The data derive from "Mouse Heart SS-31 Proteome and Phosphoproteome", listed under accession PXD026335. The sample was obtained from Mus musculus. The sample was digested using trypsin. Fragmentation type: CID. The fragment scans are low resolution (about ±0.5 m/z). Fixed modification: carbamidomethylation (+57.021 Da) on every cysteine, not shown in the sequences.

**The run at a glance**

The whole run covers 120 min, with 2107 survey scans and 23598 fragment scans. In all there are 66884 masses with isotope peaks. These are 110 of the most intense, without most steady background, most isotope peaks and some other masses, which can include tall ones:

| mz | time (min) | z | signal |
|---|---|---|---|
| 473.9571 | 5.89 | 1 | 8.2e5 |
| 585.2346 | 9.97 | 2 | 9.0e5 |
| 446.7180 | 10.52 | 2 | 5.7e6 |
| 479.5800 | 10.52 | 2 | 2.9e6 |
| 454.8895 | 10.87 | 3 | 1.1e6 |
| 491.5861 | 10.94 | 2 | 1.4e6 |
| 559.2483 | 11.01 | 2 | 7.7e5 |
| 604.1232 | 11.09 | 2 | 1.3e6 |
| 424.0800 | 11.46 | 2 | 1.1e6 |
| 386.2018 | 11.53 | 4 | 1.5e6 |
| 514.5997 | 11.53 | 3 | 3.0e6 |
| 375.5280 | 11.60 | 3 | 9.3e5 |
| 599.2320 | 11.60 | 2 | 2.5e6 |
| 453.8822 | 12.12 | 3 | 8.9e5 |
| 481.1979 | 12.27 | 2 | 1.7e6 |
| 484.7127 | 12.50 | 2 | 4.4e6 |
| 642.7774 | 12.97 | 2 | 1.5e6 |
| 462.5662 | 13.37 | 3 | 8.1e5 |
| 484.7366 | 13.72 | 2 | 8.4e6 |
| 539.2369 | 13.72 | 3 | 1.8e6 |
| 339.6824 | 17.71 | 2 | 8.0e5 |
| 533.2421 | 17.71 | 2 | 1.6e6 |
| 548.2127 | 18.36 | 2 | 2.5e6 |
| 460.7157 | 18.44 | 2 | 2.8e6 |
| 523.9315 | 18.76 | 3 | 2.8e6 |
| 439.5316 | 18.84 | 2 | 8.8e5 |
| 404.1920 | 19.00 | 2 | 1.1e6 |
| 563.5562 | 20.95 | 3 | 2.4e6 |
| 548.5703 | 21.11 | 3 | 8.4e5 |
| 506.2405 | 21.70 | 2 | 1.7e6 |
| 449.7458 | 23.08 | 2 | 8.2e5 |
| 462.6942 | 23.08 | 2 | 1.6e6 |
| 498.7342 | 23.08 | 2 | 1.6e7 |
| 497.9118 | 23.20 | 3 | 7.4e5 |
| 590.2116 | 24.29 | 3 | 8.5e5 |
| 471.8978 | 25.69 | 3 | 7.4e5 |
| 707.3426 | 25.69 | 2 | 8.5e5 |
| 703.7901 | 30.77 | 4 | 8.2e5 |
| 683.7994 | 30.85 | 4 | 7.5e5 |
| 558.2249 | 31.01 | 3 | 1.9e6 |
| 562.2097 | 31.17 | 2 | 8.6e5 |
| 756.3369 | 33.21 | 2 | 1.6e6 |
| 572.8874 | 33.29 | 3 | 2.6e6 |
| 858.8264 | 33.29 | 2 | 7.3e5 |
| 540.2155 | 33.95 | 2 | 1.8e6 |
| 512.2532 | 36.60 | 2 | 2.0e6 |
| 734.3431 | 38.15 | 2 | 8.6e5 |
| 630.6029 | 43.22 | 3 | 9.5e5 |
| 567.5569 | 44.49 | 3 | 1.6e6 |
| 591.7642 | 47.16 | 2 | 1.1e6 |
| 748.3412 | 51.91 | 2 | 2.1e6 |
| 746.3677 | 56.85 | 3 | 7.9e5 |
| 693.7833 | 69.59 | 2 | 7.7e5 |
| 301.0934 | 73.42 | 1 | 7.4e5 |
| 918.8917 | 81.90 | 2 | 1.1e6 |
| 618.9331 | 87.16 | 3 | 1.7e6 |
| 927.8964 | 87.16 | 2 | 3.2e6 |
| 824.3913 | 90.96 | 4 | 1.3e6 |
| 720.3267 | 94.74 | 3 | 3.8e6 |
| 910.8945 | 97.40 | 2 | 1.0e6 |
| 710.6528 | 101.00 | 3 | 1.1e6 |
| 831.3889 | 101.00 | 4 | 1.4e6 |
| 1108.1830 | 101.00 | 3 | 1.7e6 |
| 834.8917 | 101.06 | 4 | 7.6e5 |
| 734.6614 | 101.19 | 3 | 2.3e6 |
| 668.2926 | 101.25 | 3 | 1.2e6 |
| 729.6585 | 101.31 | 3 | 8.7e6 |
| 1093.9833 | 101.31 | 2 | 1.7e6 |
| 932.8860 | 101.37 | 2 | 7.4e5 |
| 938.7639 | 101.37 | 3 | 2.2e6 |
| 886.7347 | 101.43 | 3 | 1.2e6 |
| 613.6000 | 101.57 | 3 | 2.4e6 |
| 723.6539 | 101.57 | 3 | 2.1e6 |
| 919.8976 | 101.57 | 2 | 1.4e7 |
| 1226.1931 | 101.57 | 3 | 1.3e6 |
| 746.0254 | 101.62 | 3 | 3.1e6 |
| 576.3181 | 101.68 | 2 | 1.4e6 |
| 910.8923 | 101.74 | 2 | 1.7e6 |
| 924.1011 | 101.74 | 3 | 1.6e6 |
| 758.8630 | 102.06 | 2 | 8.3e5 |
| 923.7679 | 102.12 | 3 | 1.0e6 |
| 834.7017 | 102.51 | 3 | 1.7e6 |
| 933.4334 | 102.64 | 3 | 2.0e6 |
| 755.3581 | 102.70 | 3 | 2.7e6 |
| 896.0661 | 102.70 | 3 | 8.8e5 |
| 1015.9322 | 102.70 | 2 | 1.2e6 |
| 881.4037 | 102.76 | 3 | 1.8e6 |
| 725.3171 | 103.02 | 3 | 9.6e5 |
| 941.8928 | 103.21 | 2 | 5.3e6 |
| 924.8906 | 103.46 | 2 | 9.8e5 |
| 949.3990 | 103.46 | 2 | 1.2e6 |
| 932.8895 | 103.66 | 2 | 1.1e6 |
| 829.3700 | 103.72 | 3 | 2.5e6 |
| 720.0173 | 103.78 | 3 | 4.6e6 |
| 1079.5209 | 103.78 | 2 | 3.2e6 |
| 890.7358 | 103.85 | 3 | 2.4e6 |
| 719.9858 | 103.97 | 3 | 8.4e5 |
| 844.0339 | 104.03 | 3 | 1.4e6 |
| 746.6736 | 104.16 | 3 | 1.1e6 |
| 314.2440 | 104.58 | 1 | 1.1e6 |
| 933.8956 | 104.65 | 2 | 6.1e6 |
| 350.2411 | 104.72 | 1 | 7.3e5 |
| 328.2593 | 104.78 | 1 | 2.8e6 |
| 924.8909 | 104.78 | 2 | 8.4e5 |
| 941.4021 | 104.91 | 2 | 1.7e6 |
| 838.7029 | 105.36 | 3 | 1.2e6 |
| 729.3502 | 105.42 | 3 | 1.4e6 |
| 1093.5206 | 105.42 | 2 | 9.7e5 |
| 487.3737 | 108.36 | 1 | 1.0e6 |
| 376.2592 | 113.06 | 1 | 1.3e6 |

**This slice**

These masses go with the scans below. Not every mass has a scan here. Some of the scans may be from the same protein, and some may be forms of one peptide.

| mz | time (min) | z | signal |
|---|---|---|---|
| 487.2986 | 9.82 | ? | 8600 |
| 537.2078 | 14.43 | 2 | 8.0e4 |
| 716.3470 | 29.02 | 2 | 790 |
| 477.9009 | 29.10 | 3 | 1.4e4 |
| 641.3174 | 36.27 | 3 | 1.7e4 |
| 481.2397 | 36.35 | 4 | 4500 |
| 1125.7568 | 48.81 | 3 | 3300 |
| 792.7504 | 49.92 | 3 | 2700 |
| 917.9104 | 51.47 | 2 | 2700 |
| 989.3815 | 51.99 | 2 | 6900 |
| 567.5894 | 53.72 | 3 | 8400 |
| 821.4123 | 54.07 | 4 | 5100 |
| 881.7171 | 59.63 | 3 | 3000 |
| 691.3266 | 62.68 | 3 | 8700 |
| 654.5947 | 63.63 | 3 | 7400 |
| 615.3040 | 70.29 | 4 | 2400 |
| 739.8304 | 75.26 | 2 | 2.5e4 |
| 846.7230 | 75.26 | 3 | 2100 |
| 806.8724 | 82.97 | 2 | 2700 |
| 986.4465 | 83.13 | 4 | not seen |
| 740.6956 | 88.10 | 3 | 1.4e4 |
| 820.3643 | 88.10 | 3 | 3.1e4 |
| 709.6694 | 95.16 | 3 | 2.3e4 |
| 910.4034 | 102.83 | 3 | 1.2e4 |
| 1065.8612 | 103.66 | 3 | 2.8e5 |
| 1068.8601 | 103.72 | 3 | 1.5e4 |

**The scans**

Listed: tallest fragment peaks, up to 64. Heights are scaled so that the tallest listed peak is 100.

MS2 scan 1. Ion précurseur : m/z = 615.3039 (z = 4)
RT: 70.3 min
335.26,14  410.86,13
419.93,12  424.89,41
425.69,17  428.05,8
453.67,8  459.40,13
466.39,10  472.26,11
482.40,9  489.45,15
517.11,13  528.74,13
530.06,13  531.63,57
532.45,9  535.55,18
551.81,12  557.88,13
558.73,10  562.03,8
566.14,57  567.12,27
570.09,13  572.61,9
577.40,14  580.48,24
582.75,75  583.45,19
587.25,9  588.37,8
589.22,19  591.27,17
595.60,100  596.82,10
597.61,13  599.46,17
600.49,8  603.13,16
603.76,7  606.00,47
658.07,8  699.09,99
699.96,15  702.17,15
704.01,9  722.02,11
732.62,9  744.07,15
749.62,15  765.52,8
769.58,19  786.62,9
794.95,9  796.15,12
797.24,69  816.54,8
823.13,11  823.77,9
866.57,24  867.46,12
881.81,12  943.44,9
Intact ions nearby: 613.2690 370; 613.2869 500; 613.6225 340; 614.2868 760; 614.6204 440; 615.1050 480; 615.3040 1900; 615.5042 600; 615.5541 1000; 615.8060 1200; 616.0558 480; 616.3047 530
Assigned peaks: 459.40 = y5, 943.44 = y9, 699.09 = y13++, 797.24 = y15++, 866.57 = b7, 580.48 = b10++, 702.17 = b12++, 428.05 = y12-H2O+++, 595.60 = b11-H3PO4++, 482.40 = b8++ or b4-NH3, 867.46 = b7 isotope
Peptide call: RRSVSS(+79.97)IPVPQDIMDTHPASGK (35%); or RRSVS(+79.97)SIPVPQDIMDTHPASGK (30%); or RRS(+79.97)VSSIPVPQDIMDTHPASGK (25%)
Positional isomers that this scan does not fully resolve.
Protein: Autophagy-related protein 16-1 (Atg16l1, Q8C0J2)

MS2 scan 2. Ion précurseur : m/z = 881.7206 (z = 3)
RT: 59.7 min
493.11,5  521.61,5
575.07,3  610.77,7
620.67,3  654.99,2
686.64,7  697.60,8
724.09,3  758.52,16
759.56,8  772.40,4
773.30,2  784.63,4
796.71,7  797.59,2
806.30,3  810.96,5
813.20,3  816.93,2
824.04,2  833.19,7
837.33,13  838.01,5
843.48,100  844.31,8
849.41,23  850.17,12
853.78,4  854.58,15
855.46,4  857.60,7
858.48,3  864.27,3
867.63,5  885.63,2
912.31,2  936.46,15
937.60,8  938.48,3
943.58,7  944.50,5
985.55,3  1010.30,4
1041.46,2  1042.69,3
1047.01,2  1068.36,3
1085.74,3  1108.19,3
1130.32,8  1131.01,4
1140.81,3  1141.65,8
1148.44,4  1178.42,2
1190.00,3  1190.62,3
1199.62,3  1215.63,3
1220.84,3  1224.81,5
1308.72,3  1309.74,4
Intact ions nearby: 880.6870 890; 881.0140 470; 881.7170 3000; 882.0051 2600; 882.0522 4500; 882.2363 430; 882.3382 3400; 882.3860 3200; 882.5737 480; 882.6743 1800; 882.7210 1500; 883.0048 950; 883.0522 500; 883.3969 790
Assigned peaks: 758.52 = y7, 1041.46 = y10, 854.58 = y16++, 1130.32 = y21++, 936.46 = b8, 1148.44 = b10, 849.41 = precursor-H3PO4+++, 759.56 = y7 isotope, 937.60 = b8 isotope
Peptide call: VERPYSGFPDASS(+79.97)EGPEPTQGEAR (50%); or VERPYSGFPDAS(+79.97)SEGPEPTQGEAR (50%)
Positional isomers that this scan does not fully resolve.
Protein: Caveolae-associated protein 1 (Cavin1, O54724)

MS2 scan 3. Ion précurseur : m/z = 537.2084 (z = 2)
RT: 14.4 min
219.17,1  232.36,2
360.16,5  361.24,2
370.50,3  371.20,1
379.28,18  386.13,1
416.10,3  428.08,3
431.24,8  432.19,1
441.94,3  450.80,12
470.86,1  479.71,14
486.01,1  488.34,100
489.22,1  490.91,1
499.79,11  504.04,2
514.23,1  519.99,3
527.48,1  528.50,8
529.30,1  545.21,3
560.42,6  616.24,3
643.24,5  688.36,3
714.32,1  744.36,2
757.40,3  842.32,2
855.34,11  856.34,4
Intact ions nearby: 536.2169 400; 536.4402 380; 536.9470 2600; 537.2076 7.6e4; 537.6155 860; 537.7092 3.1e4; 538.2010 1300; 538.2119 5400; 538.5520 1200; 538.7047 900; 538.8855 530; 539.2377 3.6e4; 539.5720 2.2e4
Assigned peaks: 232.36 = y2, 360.16 = y3, 431.24 = y4, 560.42 = y5, 688.36 = y6, 855.34 = y7, 643.24 = b5, 842.32 = b7, 499.79 = b8++, 757.40 = y7-H3PO4, 379.28 = y7-H3PO4++, 416.10 = b4-H3PO4, 545.21 = b5-H3PO4, 616.24 = b6-H3PO4, 744.36 = b7-H3PO4, 450.80 = b8-H3PO4++, 488.34 = precursor-H3PO4++, 528.50 = precursor-H2O++, 432.19 = y4 isotope, 856.34 = y7 isotope
Peptide call: SMS(+79.97)QEAQRG (99%)
Protein: Telethonin (Tcap, O70548)

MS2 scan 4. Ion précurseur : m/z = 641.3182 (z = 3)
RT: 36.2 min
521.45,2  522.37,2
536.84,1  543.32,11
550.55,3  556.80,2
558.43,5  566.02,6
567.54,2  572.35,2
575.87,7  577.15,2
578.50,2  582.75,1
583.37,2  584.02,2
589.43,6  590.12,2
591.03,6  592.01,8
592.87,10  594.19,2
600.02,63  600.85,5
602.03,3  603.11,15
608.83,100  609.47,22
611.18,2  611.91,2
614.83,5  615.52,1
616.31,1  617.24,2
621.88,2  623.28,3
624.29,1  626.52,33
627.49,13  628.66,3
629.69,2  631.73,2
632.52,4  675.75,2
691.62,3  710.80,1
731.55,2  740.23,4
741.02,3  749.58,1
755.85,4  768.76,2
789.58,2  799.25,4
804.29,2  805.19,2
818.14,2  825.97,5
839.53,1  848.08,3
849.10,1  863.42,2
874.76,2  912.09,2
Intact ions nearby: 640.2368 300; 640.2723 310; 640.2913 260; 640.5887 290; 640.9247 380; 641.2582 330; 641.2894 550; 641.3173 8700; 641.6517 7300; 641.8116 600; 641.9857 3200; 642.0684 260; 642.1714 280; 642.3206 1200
Assigned peaks: 626.52 = y5, 572.35 = b6, 609.47 = y5-NH3, 600.02 = b11-H3PO4++, 608.83 = precursor-H3PO4+++, 627.49 = y5 isotope
Peptide call: VGASKEEREET(+79.97)PIQLR (99%)
Protein: Telethonin (Tcap, O70548)

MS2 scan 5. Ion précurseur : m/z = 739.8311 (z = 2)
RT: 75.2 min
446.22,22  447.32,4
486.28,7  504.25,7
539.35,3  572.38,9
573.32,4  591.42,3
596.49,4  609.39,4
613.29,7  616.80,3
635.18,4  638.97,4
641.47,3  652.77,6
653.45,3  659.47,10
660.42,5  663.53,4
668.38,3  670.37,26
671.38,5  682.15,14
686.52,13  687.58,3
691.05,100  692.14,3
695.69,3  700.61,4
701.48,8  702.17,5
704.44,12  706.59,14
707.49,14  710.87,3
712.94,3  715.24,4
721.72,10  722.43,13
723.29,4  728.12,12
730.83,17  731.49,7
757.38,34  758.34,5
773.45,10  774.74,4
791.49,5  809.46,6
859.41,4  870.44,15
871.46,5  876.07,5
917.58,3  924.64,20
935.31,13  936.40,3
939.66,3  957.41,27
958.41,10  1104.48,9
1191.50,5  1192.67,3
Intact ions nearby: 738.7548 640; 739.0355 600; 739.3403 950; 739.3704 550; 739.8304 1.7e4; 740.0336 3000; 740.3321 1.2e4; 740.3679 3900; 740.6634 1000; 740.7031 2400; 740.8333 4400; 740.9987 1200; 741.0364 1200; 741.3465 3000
Assigned peaks: 446.22 = y4, 613.29 = y5, 670.37 = y6, 757.38 = y7, 870.44 = y8, 957.41 = y9, 1104.48 = y10, 1191.50 = y11, 609.39 = b6, 722.43 = b7, 809.46 = b8, 572.38 = y6-H3PO4, 659.47 = y7-H3PO4, 859.41 = y9-H3PO4, 504.25 = b5-H2O, 591.42 = b6-H2O, 704.44 = b7-H2O, 791.49 = b8-H2O, 691.05 = precursor-H3PO4++, 730.83 = precursor-H2O++, 447.32 = y4 isotope, 573.32 = y6-H3PO4 isotope, 660.42 = y7-H3PO4 isotope, 671.38 = y6 isotope, 723.29 = b7 isotope, 758.34 = y7 isotope, 871.46 = y8 isotope, 958.41 = y9 isotope, 1192.67 = y11 isotope
Peptide call: SSLSFSLSGS(+79.97)PSSR (85%); or SSLSFSLSGSPSS(+79.97)R (5%); or SSLSFSLSGSPS(+79.97)SR (5%)
Positional isomers that this scan does not fully resolve.
Protein: Unconventional myosin-XVIIIa (Myo18a, A0A4Y5WWJ7)

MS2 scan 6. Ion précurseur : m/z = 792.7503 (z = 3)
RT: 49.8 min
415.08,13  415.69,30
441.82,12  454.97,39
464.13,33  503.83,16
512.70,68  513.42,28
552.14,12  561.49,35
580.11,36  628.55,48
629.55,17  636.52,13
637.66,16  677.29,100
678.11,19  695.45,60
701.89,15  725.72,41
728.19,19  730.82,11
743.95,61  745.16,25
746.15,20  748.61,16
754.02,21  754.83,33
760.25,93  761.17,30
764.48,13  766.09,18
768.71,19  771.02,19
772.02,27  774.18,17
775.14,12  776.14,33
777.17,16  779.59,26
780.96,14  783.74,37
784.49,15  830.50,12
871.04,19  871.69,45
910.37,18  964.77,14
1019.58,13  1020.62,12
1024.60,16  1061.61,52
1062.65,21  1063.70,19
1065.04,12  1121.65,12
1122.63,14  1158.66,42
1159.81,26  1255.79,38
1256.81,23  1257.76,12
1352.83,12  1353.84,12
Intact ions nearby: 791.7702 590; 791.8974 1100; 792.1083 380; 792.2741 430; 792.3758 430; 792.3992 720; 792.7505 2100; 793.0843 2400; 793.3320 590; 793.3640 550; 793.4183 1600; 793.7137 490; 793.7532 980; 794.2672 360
Assigned peaks: 964.77 = y9, 1061.61 = y10, 1158.66 = y11, 580.11 = y11++, 1255.79 = y12, 628.55 = y12++, 1352.83 = y13, 677.29 = y13++, 725.72 = y14++, 774.18 = y15++, 871.04 = y17++, 1024.60 = b10, 1121.65 = b11, 561.49 = b11++, 1065.04 = b21++, 910.37 = b9-NH3, 415.69 = b8++ or b9-H3PO4++, 464.13 = b9++ or b10-H3PO4++, 512.70 = b10++ or b11-H3PO4++, 830.50 = b8 or b17-H2O++, 760.25 = precursor-H3PO4+++, 1062.65 = y10 isotope, 1159.81 = y11 isotope, 1256.81 = y12 isotope, 1353.84 = y13 isotope
Peptide call: AATS(+79.97)PKPPPPPPPPPAPPKPETK (80%); or AAT(+79.97)SPKPPPPPPPPPAPPKPETK (10%)
Positional isomers that this scan does not fully resolve.
Protein: Unconventional myosin-XVIIIa (Myo18a, A0A4Y5WWJ7)

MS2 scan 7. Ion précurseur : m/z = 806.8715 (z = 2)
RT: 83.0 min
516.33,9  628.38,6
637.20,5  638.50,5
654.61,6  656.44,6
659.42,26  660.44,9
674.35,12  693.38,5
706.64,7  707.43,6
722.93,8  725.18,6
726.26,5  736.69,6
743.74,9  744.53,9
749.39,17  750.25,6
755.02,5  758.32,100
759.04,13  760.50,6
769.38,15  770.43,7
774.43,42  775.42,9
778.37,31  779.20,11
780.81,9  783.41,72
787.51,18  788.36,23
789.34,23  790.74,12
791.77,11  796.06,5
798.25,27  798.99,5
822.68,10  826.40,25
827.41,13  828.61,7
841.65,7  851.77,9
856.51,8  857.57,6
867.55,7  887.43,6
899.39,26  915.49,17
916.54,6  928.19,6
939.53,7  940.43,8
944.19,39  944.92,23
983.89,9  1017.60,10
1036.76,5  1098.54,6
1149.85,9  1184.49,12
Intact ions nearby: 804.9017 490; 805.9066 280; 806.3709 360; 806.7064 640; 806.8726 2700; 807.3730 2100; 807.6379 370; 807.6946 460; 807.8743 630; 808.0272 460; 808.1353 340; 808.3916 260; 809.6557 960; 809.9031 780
Assigned peaks: 659.42 = y5, 826.40 = y6, 939.53 = y7, 1184.49 = y10, 516.33 = b5, 674.35 = b7, 787.51 = b8, 656.44 = b7-H2O, 769.38 = b8-H2O, 856.51 = b9-H3PO4, 758.32 = precursor-H3PO4++, 660.44 = y5 isotope, 770.43 = b8-H2O isotope, 827.41 = y6 isotope
Peptide call: LDSLSSAIS(+79.97)PSWNR (90%)
Protein: Unconventional myosin-XVIIIa (Myo18a, A0A4Y5WWJ7)

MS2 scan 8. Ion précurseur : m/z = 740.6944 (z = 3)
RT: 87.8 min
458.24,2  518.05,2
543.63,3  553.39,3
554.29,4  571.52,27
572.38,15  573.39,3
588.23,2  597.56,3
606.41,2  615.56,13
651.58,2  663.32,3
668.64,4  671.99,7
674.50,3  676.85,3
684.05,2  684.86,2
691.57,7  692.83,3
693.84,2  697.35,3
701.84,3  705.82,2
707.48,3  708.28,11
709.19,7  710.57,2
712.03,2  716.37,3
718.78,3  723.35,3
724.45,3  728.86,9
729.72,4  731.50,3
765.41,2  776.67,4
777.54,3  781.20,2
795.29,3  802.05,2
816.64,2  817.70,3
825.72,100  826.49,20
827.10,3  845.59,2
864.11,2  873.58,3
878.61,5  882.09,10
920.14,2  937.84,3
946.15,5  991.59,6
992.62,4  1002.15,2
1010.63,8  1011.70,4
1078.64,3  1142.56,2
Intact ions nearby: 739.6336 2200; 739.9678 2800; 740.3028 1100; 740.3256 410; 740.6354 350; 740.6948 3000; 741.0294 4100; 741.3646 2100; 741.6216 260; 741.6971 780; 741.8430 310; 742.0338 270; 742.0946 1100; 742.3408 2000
Assigned peaks: 597.56 = y5, 1142.56 = y10, 615.56 = y11++, 825.72 = y15++, 882.09 = y16++, 946.15 = y17++, 1010.63 = y18++, 458.24 = b4, 571.52 = b5, 765.41 = b7, 878.61 = b8, 991.59 = b9, 1078.64 = b10, 553.39 = b5-H2O, 708.28 = precursor-H3PO4+++, 992.62 = b9 isotope
Peptide call: AEEQLPPLLSPPS(+79.97)PSTPHSR (60%); or AEEQLPPLLSPPSPST(+79.97)PHSR (15%); or AEEQLPPLLSPPSPS(+79.97)TPHSR (10%); or AEEQLPPLLSPPSPSTPHS(+79.97)R (10%)
Positional isomers that this scan does not fully resolve.
Protein: Myosin phosphatase Rho-interacting protein (Mprip, P97434)

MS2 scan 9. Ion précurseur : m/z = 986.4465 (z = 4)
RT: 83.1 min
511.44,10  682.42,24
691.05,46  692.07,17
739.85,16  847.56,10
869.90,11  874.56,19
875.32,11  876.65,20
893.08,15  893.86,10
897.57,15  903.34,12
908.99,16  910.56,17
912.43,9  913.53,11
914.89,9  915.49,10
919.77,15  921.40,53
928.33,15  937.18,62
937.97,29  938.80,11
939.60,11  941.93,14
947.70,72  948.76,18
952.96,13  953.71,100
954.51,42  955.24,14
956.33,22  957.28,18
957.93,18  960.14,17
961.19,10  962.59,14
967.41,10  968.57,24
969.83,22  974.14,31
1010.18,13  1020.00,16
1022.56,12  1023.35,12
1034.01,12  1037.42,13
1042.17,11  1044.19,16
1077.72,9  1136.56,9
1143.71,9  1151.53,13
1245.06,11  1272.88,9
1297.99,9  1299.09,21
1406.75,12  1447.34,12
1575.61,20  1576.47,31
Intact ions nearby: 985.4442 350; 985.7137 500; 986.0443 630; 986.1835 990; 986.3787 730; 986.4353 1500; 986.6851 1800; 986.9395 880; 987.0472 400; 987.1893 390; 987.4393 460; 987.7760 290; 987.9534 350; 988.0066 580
Assigned peaks: -
Peptide call: none found

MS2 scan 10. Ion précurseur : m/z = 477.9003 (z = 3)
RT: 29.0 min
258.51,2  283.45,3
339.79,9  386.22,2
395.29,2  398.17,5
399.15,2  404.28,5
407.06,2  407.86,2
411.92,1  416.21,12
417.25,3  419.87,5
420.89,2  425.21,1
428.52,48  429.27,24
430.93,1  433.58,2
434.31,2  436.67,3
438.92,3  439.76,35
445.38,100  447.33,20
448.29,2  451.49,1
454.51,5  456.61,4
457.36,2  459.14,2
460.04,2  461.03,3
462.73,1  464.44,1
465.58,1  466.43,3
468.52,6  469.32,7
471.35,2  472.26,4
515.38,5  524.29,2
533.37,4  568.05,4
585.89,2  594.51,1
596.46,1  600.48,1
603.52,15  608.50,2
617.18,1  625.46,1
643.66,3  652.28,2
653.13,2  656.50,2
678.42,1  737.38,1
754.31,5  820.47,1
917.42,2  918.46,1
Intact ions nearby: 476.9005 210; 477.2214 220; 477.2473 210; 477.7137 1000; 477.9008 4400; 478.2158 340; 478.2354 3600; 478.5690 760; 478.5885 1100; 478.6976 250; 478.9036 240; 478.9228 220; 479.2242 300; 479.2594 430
Assigned peaks: 416.21 = y3, 515.38 = y4, 339.79 = y5++, 404.28 = y6++, 533.37 = y8++, 754.31 = b6, 917.42 = b7, 568.05 = y9-H3PO4++, 603.52 = y10-H3PO4++, 398.17 = b4-H3PO4, 445.38 = precursor-H3PO4+++, 417.25 = y3 isotope
Peptide call: KAS(+79.97)EEEYVIRK (99%)
Protein: Rho guanine nucleotide exchange factor 6 (Arhgef6, Q8K4I3)

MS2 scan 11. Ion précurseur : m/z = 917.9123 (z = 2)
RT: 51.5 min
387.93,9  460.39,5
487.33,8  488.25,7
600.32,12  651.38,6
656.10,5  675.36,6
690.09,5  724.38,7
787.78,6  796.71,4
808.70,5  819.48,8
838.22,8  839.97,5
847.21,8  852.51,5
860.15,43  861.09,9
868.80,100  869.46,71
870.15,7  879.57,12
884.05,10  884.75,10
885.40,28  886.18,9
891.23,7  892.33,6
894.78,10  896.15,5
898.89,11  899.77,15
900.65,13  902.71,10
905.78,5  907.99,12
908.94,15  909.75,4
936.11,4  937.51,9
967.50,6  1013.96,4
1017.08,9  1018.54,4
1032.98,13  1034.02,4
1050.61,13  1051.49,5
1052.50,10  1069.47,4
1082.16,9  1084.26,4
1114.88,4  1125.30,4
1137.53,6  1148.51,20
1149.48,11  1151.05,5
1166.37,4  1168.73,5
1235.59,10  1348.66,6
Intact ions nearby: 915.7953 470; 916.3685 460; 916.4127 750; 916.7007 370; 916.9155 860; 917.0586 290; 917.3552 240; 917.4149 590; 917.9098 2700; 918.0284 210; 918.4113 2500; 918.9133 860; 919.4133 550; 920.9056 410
Assigned peaks: 487.33 = y4, 600.32 = y5, 839.97 = y14++, 852.51 = b7, 1148.51 = b9, 1235.59 = b10, 1348.66 = b11, 885.40 = y8-H3PO4, 1050.61 = b9-H3PO4, 868.80 = precursor-H3PO4++, 908.94 = precursor-H2O++, 1051.49 = b9-H3PO4 isotope, 1149.48 = b9 isotope
Peptide call: RNES(+79.97)LTAT(+79.97)DSLRGVR (25%); or RNES(+79.97)LT(+79.97)ATDSLRGVR (15%); or RNESLT(+79.97)AT(+79.97)DSLRGVR (10%); or RNES(+79.97)LTATDS(+79.97)LRGVR (5%); or anything else (45%)
Positional isomers that this scan does not fully resolve.
Protein: SH3 and PX domain-containing protein 2A (Sh3pxd2a, O89032), if the peptide is right

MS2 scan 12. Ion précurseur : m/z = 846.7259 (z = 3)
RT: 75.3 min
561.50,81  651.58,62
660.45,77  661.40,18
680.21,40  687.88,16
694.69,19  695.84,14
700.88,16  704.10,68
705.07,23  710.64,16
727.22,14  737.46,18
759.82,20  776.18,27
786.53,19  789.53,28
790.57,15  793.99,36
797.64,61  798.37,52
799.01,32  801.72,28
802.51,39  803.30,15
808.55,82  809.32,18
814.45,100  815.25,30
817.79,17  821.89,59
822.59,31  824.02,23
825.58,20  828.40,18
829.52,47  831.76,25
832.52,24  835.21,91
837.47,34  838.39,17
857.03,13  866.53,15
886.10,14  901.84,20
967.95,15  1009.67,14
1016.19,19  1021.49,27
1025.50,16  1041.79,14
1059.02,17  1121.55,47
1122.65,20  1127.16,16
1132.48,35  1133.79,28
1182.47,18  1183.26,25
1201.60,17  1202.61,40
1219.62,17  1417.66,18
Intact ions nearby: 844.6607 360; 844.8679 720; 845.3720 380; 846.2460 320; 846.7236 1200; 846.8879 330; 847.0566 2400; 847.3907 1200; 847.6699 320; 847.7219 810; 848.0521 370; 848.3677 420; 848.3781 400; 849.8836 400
Assigned peaks: 680.21 = y5, 737.46 = y6, 866.53 = y7, 1121.55 = y10, 704.10 = y13++, 1132.48 = b10, 1219.62 = b11, 1417.66 = b13, 901.84 = b17++, 1182.47 = b22++, 1133.79 = b22-H3PO4++, 561.50 = b11-H3PO4++ or y10++, 660.45 = y12++ or b13-H3PO4++, 814.45 = precursor-H3PO4+++, 1122.65 = y10 isotope
Peptide call: (-17.03)-QSLGES(+79.97)PRTLSPTPSAEGYQDVR (30%); or (-17.03)-QS(+79.97)LGESPRTLSPTPSAEGYQDVR (25%); or (-17.03)-QSLGESPRTLS(+79.97)PTPSAEGYQDVR (20%); or (-17.03)-QSLGESPRT(+79.97)LSPTPSAEGYQDVR (10%); or anything else (15%)
Positional isomers that this scan does not fully resolve.
Protein: Actin-binding LIM protein 1 (Ablim1, Q8K4G5)

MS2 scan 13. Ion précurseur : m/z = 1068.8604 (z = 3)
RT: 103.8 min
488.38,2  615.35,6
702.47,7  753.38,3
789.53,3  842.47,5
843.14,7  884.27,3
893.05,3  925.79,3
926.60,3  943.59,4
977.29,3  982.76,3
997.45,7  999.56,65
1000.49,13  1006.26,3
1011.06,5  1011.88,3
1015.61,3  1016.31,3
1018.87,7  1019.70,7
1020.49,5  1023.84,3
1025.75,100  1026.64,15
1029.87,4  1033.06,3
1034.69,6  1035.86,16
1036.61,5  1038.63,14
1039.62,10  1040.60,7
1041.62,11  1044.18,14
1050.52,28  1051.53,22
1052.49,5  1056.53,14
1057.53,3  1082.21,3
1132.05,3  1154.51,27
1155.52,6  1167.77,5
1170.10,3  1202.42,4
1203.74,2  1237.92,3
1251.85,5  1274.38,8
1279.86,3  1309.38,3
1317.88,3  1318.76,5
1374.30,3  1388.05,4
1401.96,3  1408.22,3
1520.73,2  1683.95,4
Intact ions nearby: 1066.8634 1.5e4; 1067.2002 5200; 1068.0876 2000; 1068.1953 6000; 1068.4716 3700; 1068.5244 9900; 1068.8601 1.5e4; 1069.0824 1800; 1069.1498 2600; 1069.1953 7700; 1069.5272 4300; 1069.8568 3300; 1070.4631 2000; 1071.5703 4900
Assigned peaks: 488.38 = y4, 702.47 = y6, 1683.95 = y15, 842.47 = y15++, 977.29 = y18++, 1041.62 = b9, 1154.51 = b10, 1520.73 = b14, 1038.63 = y9-H2O, 1279.86 = y12-H2O, 1025.75 = y19++ or b20-H3PO4++, 1056.53 = b10-H3PO4 or y9, 1035.86 = precursor-H3PO4+++, 1039.62 = y9-H2O isotope, 1155.52 = b10 isotope
Peptide call: RVSSSS(+79.97)ELDLPPGDPCEAGLLQLDVSLLR via the M+1 peak (25%); or RVSSS(+79.97)SELDLPPGDPCEAGLLQLDVSLLR via the M+1 peak (25%); or RVSS(+79.97)SSELDLPPGDPCEAGLLQLDVSLLR via the M+1 peak (20%); or RVS(+79.97)SSSELDLPPGDPCEAGLLQLDVSLLR via the M+1 peak (20%)
Positional isomers that this scan does not fully resolve.
Protein: Unconventional myosin-XVIIIa (Myo18a, A0A4Y5WWJ7)

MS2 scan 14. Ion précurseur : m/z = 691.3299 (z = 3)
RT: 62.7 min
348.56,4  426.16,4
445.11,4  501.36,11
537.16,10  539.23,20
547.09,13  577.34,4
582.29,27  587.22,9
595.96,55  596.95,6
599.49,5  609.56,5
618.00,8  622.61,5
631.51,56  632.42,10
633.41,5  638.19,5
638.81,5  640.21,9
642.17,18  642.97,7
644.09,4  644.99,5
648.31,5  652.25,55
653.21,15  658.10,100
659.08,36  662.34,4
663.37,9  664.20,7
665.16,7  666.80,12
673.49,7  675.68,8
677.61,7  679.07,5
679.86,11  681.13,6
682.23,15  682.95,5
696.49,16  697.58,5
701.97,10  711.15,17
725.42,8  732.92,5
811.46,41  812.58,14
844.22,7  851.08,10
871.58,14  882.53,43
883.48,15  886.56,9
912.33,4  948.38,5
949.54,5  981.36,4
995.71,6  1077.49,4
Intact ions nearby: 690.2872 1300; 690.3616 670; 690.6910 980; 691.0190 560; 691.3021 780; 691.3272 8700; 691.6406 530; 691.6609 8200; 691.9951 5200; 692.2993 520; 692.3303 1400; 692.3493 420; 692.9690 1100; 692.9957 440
Assigned peaks: 599.49 = y6, 696.49 = y7, 811.46 = y8, 882.53 = y9, 995.71 = y10, 662.34 = y13++, 711.15 = y14++, 652.25 = b5, 948.38 = b8, 1077.49 = b9, 539.23 = b9++, 595.96 = b10++, 631.51 = b11++, 851.08 = b15++, 886.56 = b16++, 618.00 = y12-H2O++, 701.97 = y14-H2O++, 547.09 = b10-H3PO4++, 640.21 = b12-H3PO4++, 679.86 = b12-H2O++, 582.29 = b11-H3PO4++ or y6-NH3, 653.21 = b5 isotope, 697.58 = y7 isotope, 812.58 = y8 isotope, 883.48 = y9 isotope
Peptide call: RCS(+79.97)PAPAQELADPNLAGPK (99%)
Protein: Unconventional myosin-XVIIIa (Myo18a, A0A4Y5WWJ7)

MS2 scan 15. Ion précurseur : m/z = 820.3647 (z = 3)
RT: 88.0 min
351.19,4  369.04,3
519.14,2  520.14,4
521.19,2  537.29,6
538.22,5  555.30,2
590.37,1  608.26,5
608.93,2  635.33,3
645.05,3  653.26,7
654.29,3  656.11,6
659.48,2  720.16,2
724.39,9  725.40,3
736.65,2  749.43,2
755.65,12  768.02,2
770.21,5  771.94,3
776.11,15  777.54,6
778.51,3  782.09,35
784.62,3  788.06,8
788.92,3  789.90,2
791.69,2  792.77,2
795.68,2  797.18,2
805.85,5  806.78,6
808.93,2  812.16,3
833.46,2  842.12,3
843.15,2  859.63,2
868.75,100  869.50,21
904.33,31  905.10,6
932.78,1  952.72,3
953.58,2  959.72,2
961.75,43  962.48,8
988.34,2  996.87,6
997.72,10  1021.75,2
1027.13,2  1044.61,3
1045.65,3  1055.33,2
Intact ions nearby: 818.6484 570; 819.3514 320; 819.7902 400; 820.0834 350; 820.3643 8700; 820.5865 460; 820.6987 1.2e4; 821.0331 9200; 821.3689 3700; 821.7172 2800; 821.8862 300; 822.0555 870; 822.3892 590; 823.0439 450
Assigned peaks: 777.54 = y6, 1044.61 = y9, 656.11 = y11++, 720.16 = y12++, 755.65 = y13++, 868.75 = y15++, 904.33 = y16++, 961.75 = y17++, 653.26 = b6, 724.39 = b7, 842.12 = b16++, 555.30 = b6-H3PO4, 654.29 = b6 isotope, 725.40 = b7 isotope, 778.51 = y6 isotope
Peptide call: (-17.03)-QS(+79.97)STADAPEAQHEPGITITEWK (50%); or (-17.03)-QSS(+79.97)TADAPEAQHEPGITITEWK (45%)
Positional isomers that this scan does not fully resolve.
Protein: Phosphorylase b kinase regulatory subunit beta (Phkb, Q7TSH2)

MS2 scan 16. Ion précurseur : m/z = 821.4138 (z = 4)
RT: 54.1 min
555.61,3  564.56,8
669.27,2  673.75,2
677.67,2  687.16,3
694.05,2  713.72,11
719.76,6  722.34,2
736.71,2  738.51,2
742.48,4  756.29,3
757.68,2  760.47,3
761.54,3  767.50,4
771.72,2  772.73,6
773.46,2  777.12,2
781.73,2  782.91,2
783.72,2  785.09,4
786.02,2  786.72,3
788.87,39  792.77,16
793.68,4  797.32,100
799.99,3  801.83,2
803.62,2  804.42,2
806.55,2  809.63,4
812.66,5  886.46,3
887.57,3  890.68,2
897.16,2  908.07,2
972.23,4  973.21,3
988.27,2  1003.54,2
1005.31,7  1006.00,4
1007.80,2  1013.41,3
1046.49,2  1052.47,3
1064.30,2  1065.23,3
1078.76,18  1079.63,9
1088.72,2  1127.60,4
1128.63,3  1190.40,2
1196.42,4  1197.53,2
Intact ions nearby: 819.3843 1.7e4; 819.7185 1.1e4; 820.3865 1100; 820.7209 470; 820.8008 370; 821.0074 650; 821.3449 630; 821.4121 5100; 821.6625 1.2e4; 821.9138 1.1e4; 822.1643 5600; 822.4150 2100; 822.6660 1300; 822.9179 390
Assigned peaks: 1127.60 = y11, 1078.76 = b19++, 713.72 = b19-H2O+++ or b19-NH3+++, 797.32 = precursor-H3PO4++++, 1128.63 = y11 isotope
Peptide call: LRPTRTSSES(+79.97)IYSRPGSSIPGSPGHTIYAK (20%); or LRPTRTSS(+79.97)ESIYSRPGSSIPGSPGHTIYAK (15%); or LRPTRTS(+79.97)SESIYSRPGSSIPGSPGHTIYAK (15%); or LRPTRTSSESIYS(+79.97)RPGSSIPGSPGHTIYAK (10%); or anything else (40%)
Positional isomers that this scan does not fully resolve.
Protein: a variant or close relative of Actin-binding LIM protein 1 (Ablim1, Q8K4G5), if the peptide is right

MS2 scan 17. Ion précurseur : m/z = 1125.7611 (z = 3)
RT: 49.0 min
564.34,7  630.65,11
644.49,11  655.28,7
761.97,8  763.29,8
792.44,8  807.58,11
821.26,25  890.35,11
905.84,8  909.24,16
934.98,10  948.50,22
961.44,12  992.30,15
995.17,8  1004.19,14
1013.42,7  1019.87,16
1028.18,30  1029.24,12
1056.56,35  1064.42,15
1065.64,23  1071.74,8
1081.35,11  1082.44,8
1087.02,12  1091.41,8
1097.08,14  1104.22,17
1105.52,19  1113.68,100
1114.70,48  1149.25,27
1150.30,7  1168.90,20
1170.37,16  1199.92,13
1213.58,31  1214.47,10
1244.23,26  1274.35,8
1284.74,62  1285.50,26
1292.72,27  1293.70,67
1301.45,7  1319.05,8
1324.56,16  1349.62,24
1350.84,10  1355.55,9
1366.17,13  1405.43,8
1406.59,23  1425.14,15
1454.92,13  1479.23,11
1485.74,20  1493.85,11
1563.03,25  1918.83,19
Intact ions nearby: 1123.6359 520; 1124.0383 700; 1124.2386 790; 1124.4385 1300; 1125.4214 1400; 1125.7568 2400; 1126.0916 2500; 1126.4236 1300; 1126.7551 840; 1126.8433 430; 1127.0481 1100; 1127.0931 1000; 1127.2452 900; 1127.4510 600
Assigned peaks: -
Peptide call: none found

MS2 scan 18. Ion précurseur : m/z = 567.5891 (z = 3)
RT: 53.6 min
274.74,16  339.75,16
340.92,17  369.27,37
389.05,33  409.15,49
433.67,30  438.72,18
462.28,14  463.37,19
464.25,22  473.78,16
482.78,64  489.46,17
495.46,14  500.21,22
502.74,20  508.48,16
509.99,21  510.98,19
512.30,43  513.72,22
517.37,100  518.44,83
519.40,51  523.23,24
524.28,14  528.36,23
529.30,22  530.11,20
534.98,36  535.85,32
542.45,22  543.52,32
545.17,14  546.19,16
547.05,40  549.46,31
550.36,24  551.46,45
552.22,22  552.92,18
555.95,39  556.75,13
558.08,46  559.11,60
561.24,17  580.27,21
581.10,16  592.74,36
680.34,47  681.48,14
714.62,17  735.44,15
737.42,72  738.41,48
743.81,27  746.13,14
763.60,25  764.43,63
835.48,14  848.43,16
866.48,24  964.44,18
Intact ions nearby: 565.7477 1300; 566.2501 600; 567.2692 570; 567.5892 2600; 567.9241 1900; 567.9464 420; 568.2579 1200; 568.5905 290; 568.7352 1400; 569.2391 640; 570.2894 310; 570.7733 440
Assigned peaks: 389.05 = y3, 517.37 = y4, 680.34 = y5, 340.92 = y5++, 737.42 = y6, 866.48 = y7, 561.24 = y10++, 743.81 = y13++, 580.27 = b5, 835.48 = b8, 964.44 = b9, 482.78 = b9++, 592.74 = b11++, 714.62 = b13++, 369.27 = b8-H3PO4++ or y6++, 433.67 = y7++ or b9-H3PO4++, 534.98 = precursor-H3PO4+++, 681.48 = y5 isotope
Peptide call: TLS(+79.97)PTPSAEGYQDVR (75%); or TLSPT(+79.97)PSAEGYQDVR (20%)
Positional isomers that this scan does not fully resolve.
Protein: Actin-binding LIM protein 1 (Ablim1, Q8K4G5)

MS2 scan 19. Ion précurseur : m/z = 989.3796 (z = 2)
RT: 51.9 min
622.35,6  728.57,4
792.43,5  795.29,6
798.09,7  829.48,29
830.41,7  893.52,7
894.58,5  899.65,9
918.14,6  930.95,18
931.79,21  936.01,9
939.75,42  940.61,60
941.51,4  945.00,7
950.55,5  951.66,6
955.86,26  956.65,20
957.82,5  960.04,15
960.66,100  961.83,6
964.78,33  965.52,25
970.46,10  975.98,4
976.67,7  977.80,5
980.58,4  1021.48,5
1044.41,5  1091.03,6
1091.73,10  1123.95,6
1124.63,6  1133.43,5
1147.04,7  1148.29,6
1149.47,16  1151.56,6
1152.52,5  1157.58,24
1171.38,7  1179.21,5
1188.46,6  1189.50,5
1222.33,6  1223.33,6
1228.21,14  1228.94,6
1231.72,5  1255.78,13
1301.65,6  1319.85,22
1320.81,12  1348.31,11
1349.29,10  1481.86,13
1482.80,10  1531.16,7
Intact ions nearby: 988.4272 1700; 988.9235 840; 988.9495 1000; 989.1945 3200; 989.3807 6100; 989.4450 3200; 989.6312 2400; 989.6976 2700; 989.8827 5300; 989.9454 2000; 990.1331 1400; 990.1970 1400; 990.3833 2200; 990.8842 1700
Assigned peaks: 829.48 = y7, 1188.46 = y10, 1301.65 = y11, 795.29 = y13++, 931.79 = y15++, 1021.48 = b8, 1149.47 = b9, 1171.38 = y10-NH3, 940.61 = precursor-H3PO4++, 830.41 = y7 isotope, 1189.50 = y10 isotope
Peptide call: DCLCQLCAQPM(+15.99)SSS(+79.97)PK (60%); or DCLCQLCAQPM(+15.99)SS(+79.97)SPK (15%); or DCLCQLCAQPM(+15.99)S(+79.97)SSPK (15%)
Positional isomers that this scan does not fully resolve.
Protein: Actin-binding LIM protein 1 (Ablim1, Q8K4G5)

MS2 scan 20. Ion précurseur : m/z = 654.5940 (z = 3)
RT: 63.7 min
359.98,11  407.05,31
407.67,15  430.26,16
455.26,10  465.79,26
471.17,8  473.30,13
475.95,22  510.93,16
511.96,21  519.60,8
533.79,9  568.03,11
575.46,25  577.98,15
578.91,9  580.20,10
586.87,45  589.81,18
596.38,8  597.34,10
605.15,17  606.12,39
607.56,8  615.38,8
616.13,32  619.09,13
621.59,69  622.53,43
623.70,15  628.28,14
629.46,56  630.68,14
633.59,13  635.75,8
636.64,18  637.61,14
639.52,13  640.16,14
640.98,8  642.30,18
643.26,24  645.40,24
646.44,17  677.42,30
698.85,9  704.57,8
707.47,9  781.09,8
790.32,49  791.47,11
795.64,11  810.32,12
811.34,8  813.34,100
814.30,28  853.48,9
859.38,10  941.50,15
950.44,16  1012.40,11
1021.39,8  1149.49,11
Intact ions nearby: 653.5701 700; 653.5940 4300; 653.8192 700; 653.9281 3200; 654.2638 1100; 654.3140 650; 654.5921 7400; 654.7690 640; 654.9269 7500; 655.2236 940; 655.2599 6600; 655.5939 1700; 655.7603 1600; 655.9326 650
Assigned peaks: 813.34 = y7, 941.50 = y8, 471.17 = y8++, 1012.40 = y9, 586.87 = y10++, 643.26 = y11++, 707.47 = y12++, 677.42 = b5, 790.32 = b6, 950.44 = b7, 1021.39 = b8, 1149.49 = b9, 575.46 = b9++, 859.38 = b15-H3PO4++, 621.59 = precursor-H3PO4+++, 791.47 = b6 isotope, 814.30 = y7 isotope
Peptide call: DCLCQLCAQPMSSS(+79.97)PK (45%); or DCLCQLCAQPMSS(+79.97)SPK (25%); or DCLCQLCAQPMS(+79.97)SSPK (25%)
Positional isomers that this scan does not fully resolve.
Protein: Actin-binding LIM protein 1 (Ablim1, Q8K4G5)

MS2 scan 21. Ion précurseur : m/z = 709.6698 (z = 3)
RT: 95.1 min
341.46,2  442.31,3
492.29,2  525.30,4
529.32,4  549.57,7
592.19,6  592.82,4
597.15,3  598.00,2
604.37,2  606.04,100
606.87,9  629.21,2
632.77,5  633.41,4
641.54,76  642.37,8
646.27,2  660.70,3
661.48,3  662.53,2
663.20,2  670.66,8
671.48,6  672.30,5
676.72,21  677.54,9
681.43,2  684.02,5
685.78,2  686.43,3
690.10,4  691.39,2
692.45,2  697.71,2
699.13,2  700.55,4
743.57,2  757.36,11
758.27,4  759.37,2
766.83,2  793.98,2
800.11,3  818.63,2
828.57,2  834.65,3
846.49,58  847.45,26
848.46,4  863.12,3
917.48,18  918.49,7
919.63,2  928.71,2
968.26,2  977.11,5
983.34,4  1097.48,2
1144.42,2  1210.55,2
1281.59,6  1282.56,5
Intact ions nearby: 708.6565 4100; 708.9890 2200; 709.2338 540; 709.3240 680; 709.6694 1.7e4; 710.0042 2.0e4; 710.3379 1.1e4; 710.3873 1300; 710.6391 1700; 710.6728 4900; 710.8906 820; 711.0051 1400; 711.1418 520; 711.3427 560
Assigned peaks: -
Peptide call: no confident match

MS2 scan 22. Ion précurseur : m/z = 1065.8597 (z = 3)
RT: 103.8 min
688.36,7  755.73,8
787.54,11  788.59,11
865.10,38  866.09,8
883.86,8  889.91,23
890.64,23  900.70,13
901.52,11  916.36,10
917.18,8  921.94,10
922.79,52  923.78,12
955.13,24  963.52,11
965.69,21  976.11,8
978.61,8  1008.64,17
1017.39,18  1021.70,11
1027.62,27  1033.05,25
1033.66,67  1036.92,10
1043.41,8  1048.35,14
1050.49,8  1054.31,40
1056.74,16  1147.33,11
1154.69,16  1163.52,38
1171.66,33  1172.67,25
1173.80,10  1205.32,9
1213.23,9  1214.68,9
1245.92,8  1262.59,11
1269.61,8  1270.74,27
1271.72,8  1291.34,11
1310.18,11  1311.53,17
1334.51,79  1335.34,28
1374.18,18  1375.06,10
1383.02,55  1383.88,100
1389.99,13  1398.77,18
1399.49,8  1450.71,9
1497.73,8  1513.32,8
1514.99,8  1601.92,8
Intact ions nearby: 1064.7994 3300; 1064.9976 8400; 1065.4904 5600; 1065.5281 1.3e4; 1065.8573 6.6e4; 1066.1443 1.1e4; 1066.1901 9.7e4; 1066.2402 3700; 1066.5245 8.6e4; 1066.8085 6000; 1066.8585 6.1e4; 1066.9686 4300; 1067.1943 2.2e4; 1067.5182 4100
Assigned peaks: 688.36 = y6, 787.54 = y7, 900.70 = y8, 1056.74 = y10, 1171.66 = y11, 1270.74 = y12, 1398.77 = y13, 1291.34 = y24++, 1383.02 = y26++, 922.79 = y26+++, 965.69 = y27+++, 1008.64 = y28+++, 963.52 = b18++, 1205.32 = b23++, 1311.53 = b25++, 1154.69 = y11-NH3, 1163.52 = y22-H3PO4++, 1497.73 = b15-H2O, 1021.70 = b20-H3PO4++, 1262.59 = y23++ or b25-H3PO4++, 1334.51 = y25++ or y26-H3PO4++, 1033.66 = precursor-H3PO4+++, 1172.67 = y11 isotope, 1271.72 = y12 isotope
Peptide call: ATEEPSGTGSDELIKS(+79.97)DQVN(+0.98)GVLVLSLLDK (80%); or anything else (20%)
Protein: Caveolae-associated protein 1 (Cavin1, O54724), if the peptide is right

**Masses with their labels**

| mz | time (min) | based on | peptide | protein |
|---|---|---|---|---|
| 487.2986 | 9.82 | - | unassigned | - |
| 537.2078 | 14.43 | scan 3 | SMS(+79.97)QEAQRG | Tcap |
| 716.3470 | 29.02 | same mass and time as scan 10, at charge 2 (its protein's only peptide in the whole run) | KAS(+79.97)EEEYVIRK | Arhgef6 (rests on one peptide) |
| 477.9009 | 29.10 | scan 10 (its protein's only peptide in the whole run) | KAS(+79.97)EEEYVIRK | Arhgef6 (rests on one peptide) |
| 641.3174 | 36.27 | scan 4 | VGASKEEREET(+79.97)PIQLR | Tcap |
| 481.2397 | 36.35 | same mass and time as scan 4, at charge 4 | VGASKEEREET(+79.97)PIQLR | Tcap |
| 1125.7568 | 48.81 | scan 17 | unassigned | - |
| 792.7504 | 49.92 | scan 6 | AATS(+79.97)PKPPPPPPPPPAPPKPETK (site uncertain) | Myo18a |
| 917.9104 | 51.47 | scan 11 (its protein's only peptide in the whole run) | RNES(+79.97)LTAT(+79.97)DSLRGVR (only a guess) | Sh3pxd2a, if the peptide is right (rests on one peptide) |
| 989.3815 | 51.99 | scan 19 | DCLCQLCAQPM(+15.99)SSS(+79.97)PK (site uncertain) | Ablim1 |
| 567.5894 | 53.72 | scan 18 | TLS(+79.97)PTPSAEGYQDVR (site uncertain) | Ablim1 |
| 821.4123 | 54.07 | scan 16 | LRPTRTSSES(+79.97)IYSRPGSSIPGSPGHTIYAK (only a guess) | a variant or close relative of Ablim1, if the peptide is right |
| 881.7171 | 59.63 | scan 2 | VERPYSGFPDASS(+79.97)EGPEPTQGEAR (site uncertain) | Cavin1 |
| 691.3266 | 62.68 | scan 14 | RCS(+79.97)PAPAQELADPNLAGPK | Myo18a |
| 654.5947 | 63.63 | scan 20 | DCLCQLCAQPMSSS(+79.97)PK (site uncertain) | Ablim1 |
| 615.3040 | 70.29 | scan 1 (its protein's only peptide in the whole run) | RRSVSS(+79.97)IPVPQDIMDTHPASGK (site uncertain) | Atg16l1 (rests on one peptide) |
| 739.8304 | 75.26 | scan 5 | SSLSFSLSGS(+79.97)PSSR (site uncertain) | Myo18a |
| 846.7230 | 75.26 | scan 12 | (-17.03)-QSLGES(+79.97)PRTLSPTPSAEGYQDVR (site uncertain) | Ablim1 |
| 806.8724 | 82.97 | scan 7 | LDSLSSAIS(+79.97)PSWNR | Myo18a |
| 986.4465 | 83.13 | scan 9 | unassigned | - |
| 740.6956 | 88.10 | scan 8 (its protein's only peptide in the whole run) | AEEQLPPLLSPPS(+79.97)PSTPHSR (site uncertain) | Mprip (rests on one peptide) |
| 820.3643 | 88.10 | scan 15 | (-17.03)-QS(+79.97)STADAPEAQHEPGITITEWK (site uncertain) | Phkb |
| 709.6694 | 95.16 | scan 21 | unassigned | - |
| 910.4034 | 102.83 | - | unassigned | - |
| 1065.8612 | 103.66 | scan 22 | ATEEPSGTGSDELIKS(+79.97)DQVN(+0.98)GVLVLSLLDK (uncertain) | Cavin1, if the peptide is right |
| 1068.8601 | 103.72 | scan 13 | RVSSSS(+79.97)ELDLPPGDPCEAGLLQLDVSLLR via the M+1 peak (site uncertain) | Myo18a |

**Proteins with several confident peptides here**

- Scans 3 and 4: 2 peptides of Telethonin (Tcap, O70548). These scans cover residues 99-114 and 159-167 of its 167 residues.
- Scans 5, 6, 7, 13 and 14: 5 peptides of Unconventional myosin-XVIIIa (Myo18a, A0A4Y5WWJ7). These scans cover residues 138-160, 233-251, 1032-1060, 2109-2122 and 2129-2142 of its 2409 residues.
- Scans 12, 18, 19 and 20: 3 peptides of Actin-binding LIM protein 1 (Ablim1, Q8K4G5). These scans cover residues 203-218 and 465-487 of its 861 residues. Scan 16 may belong here too.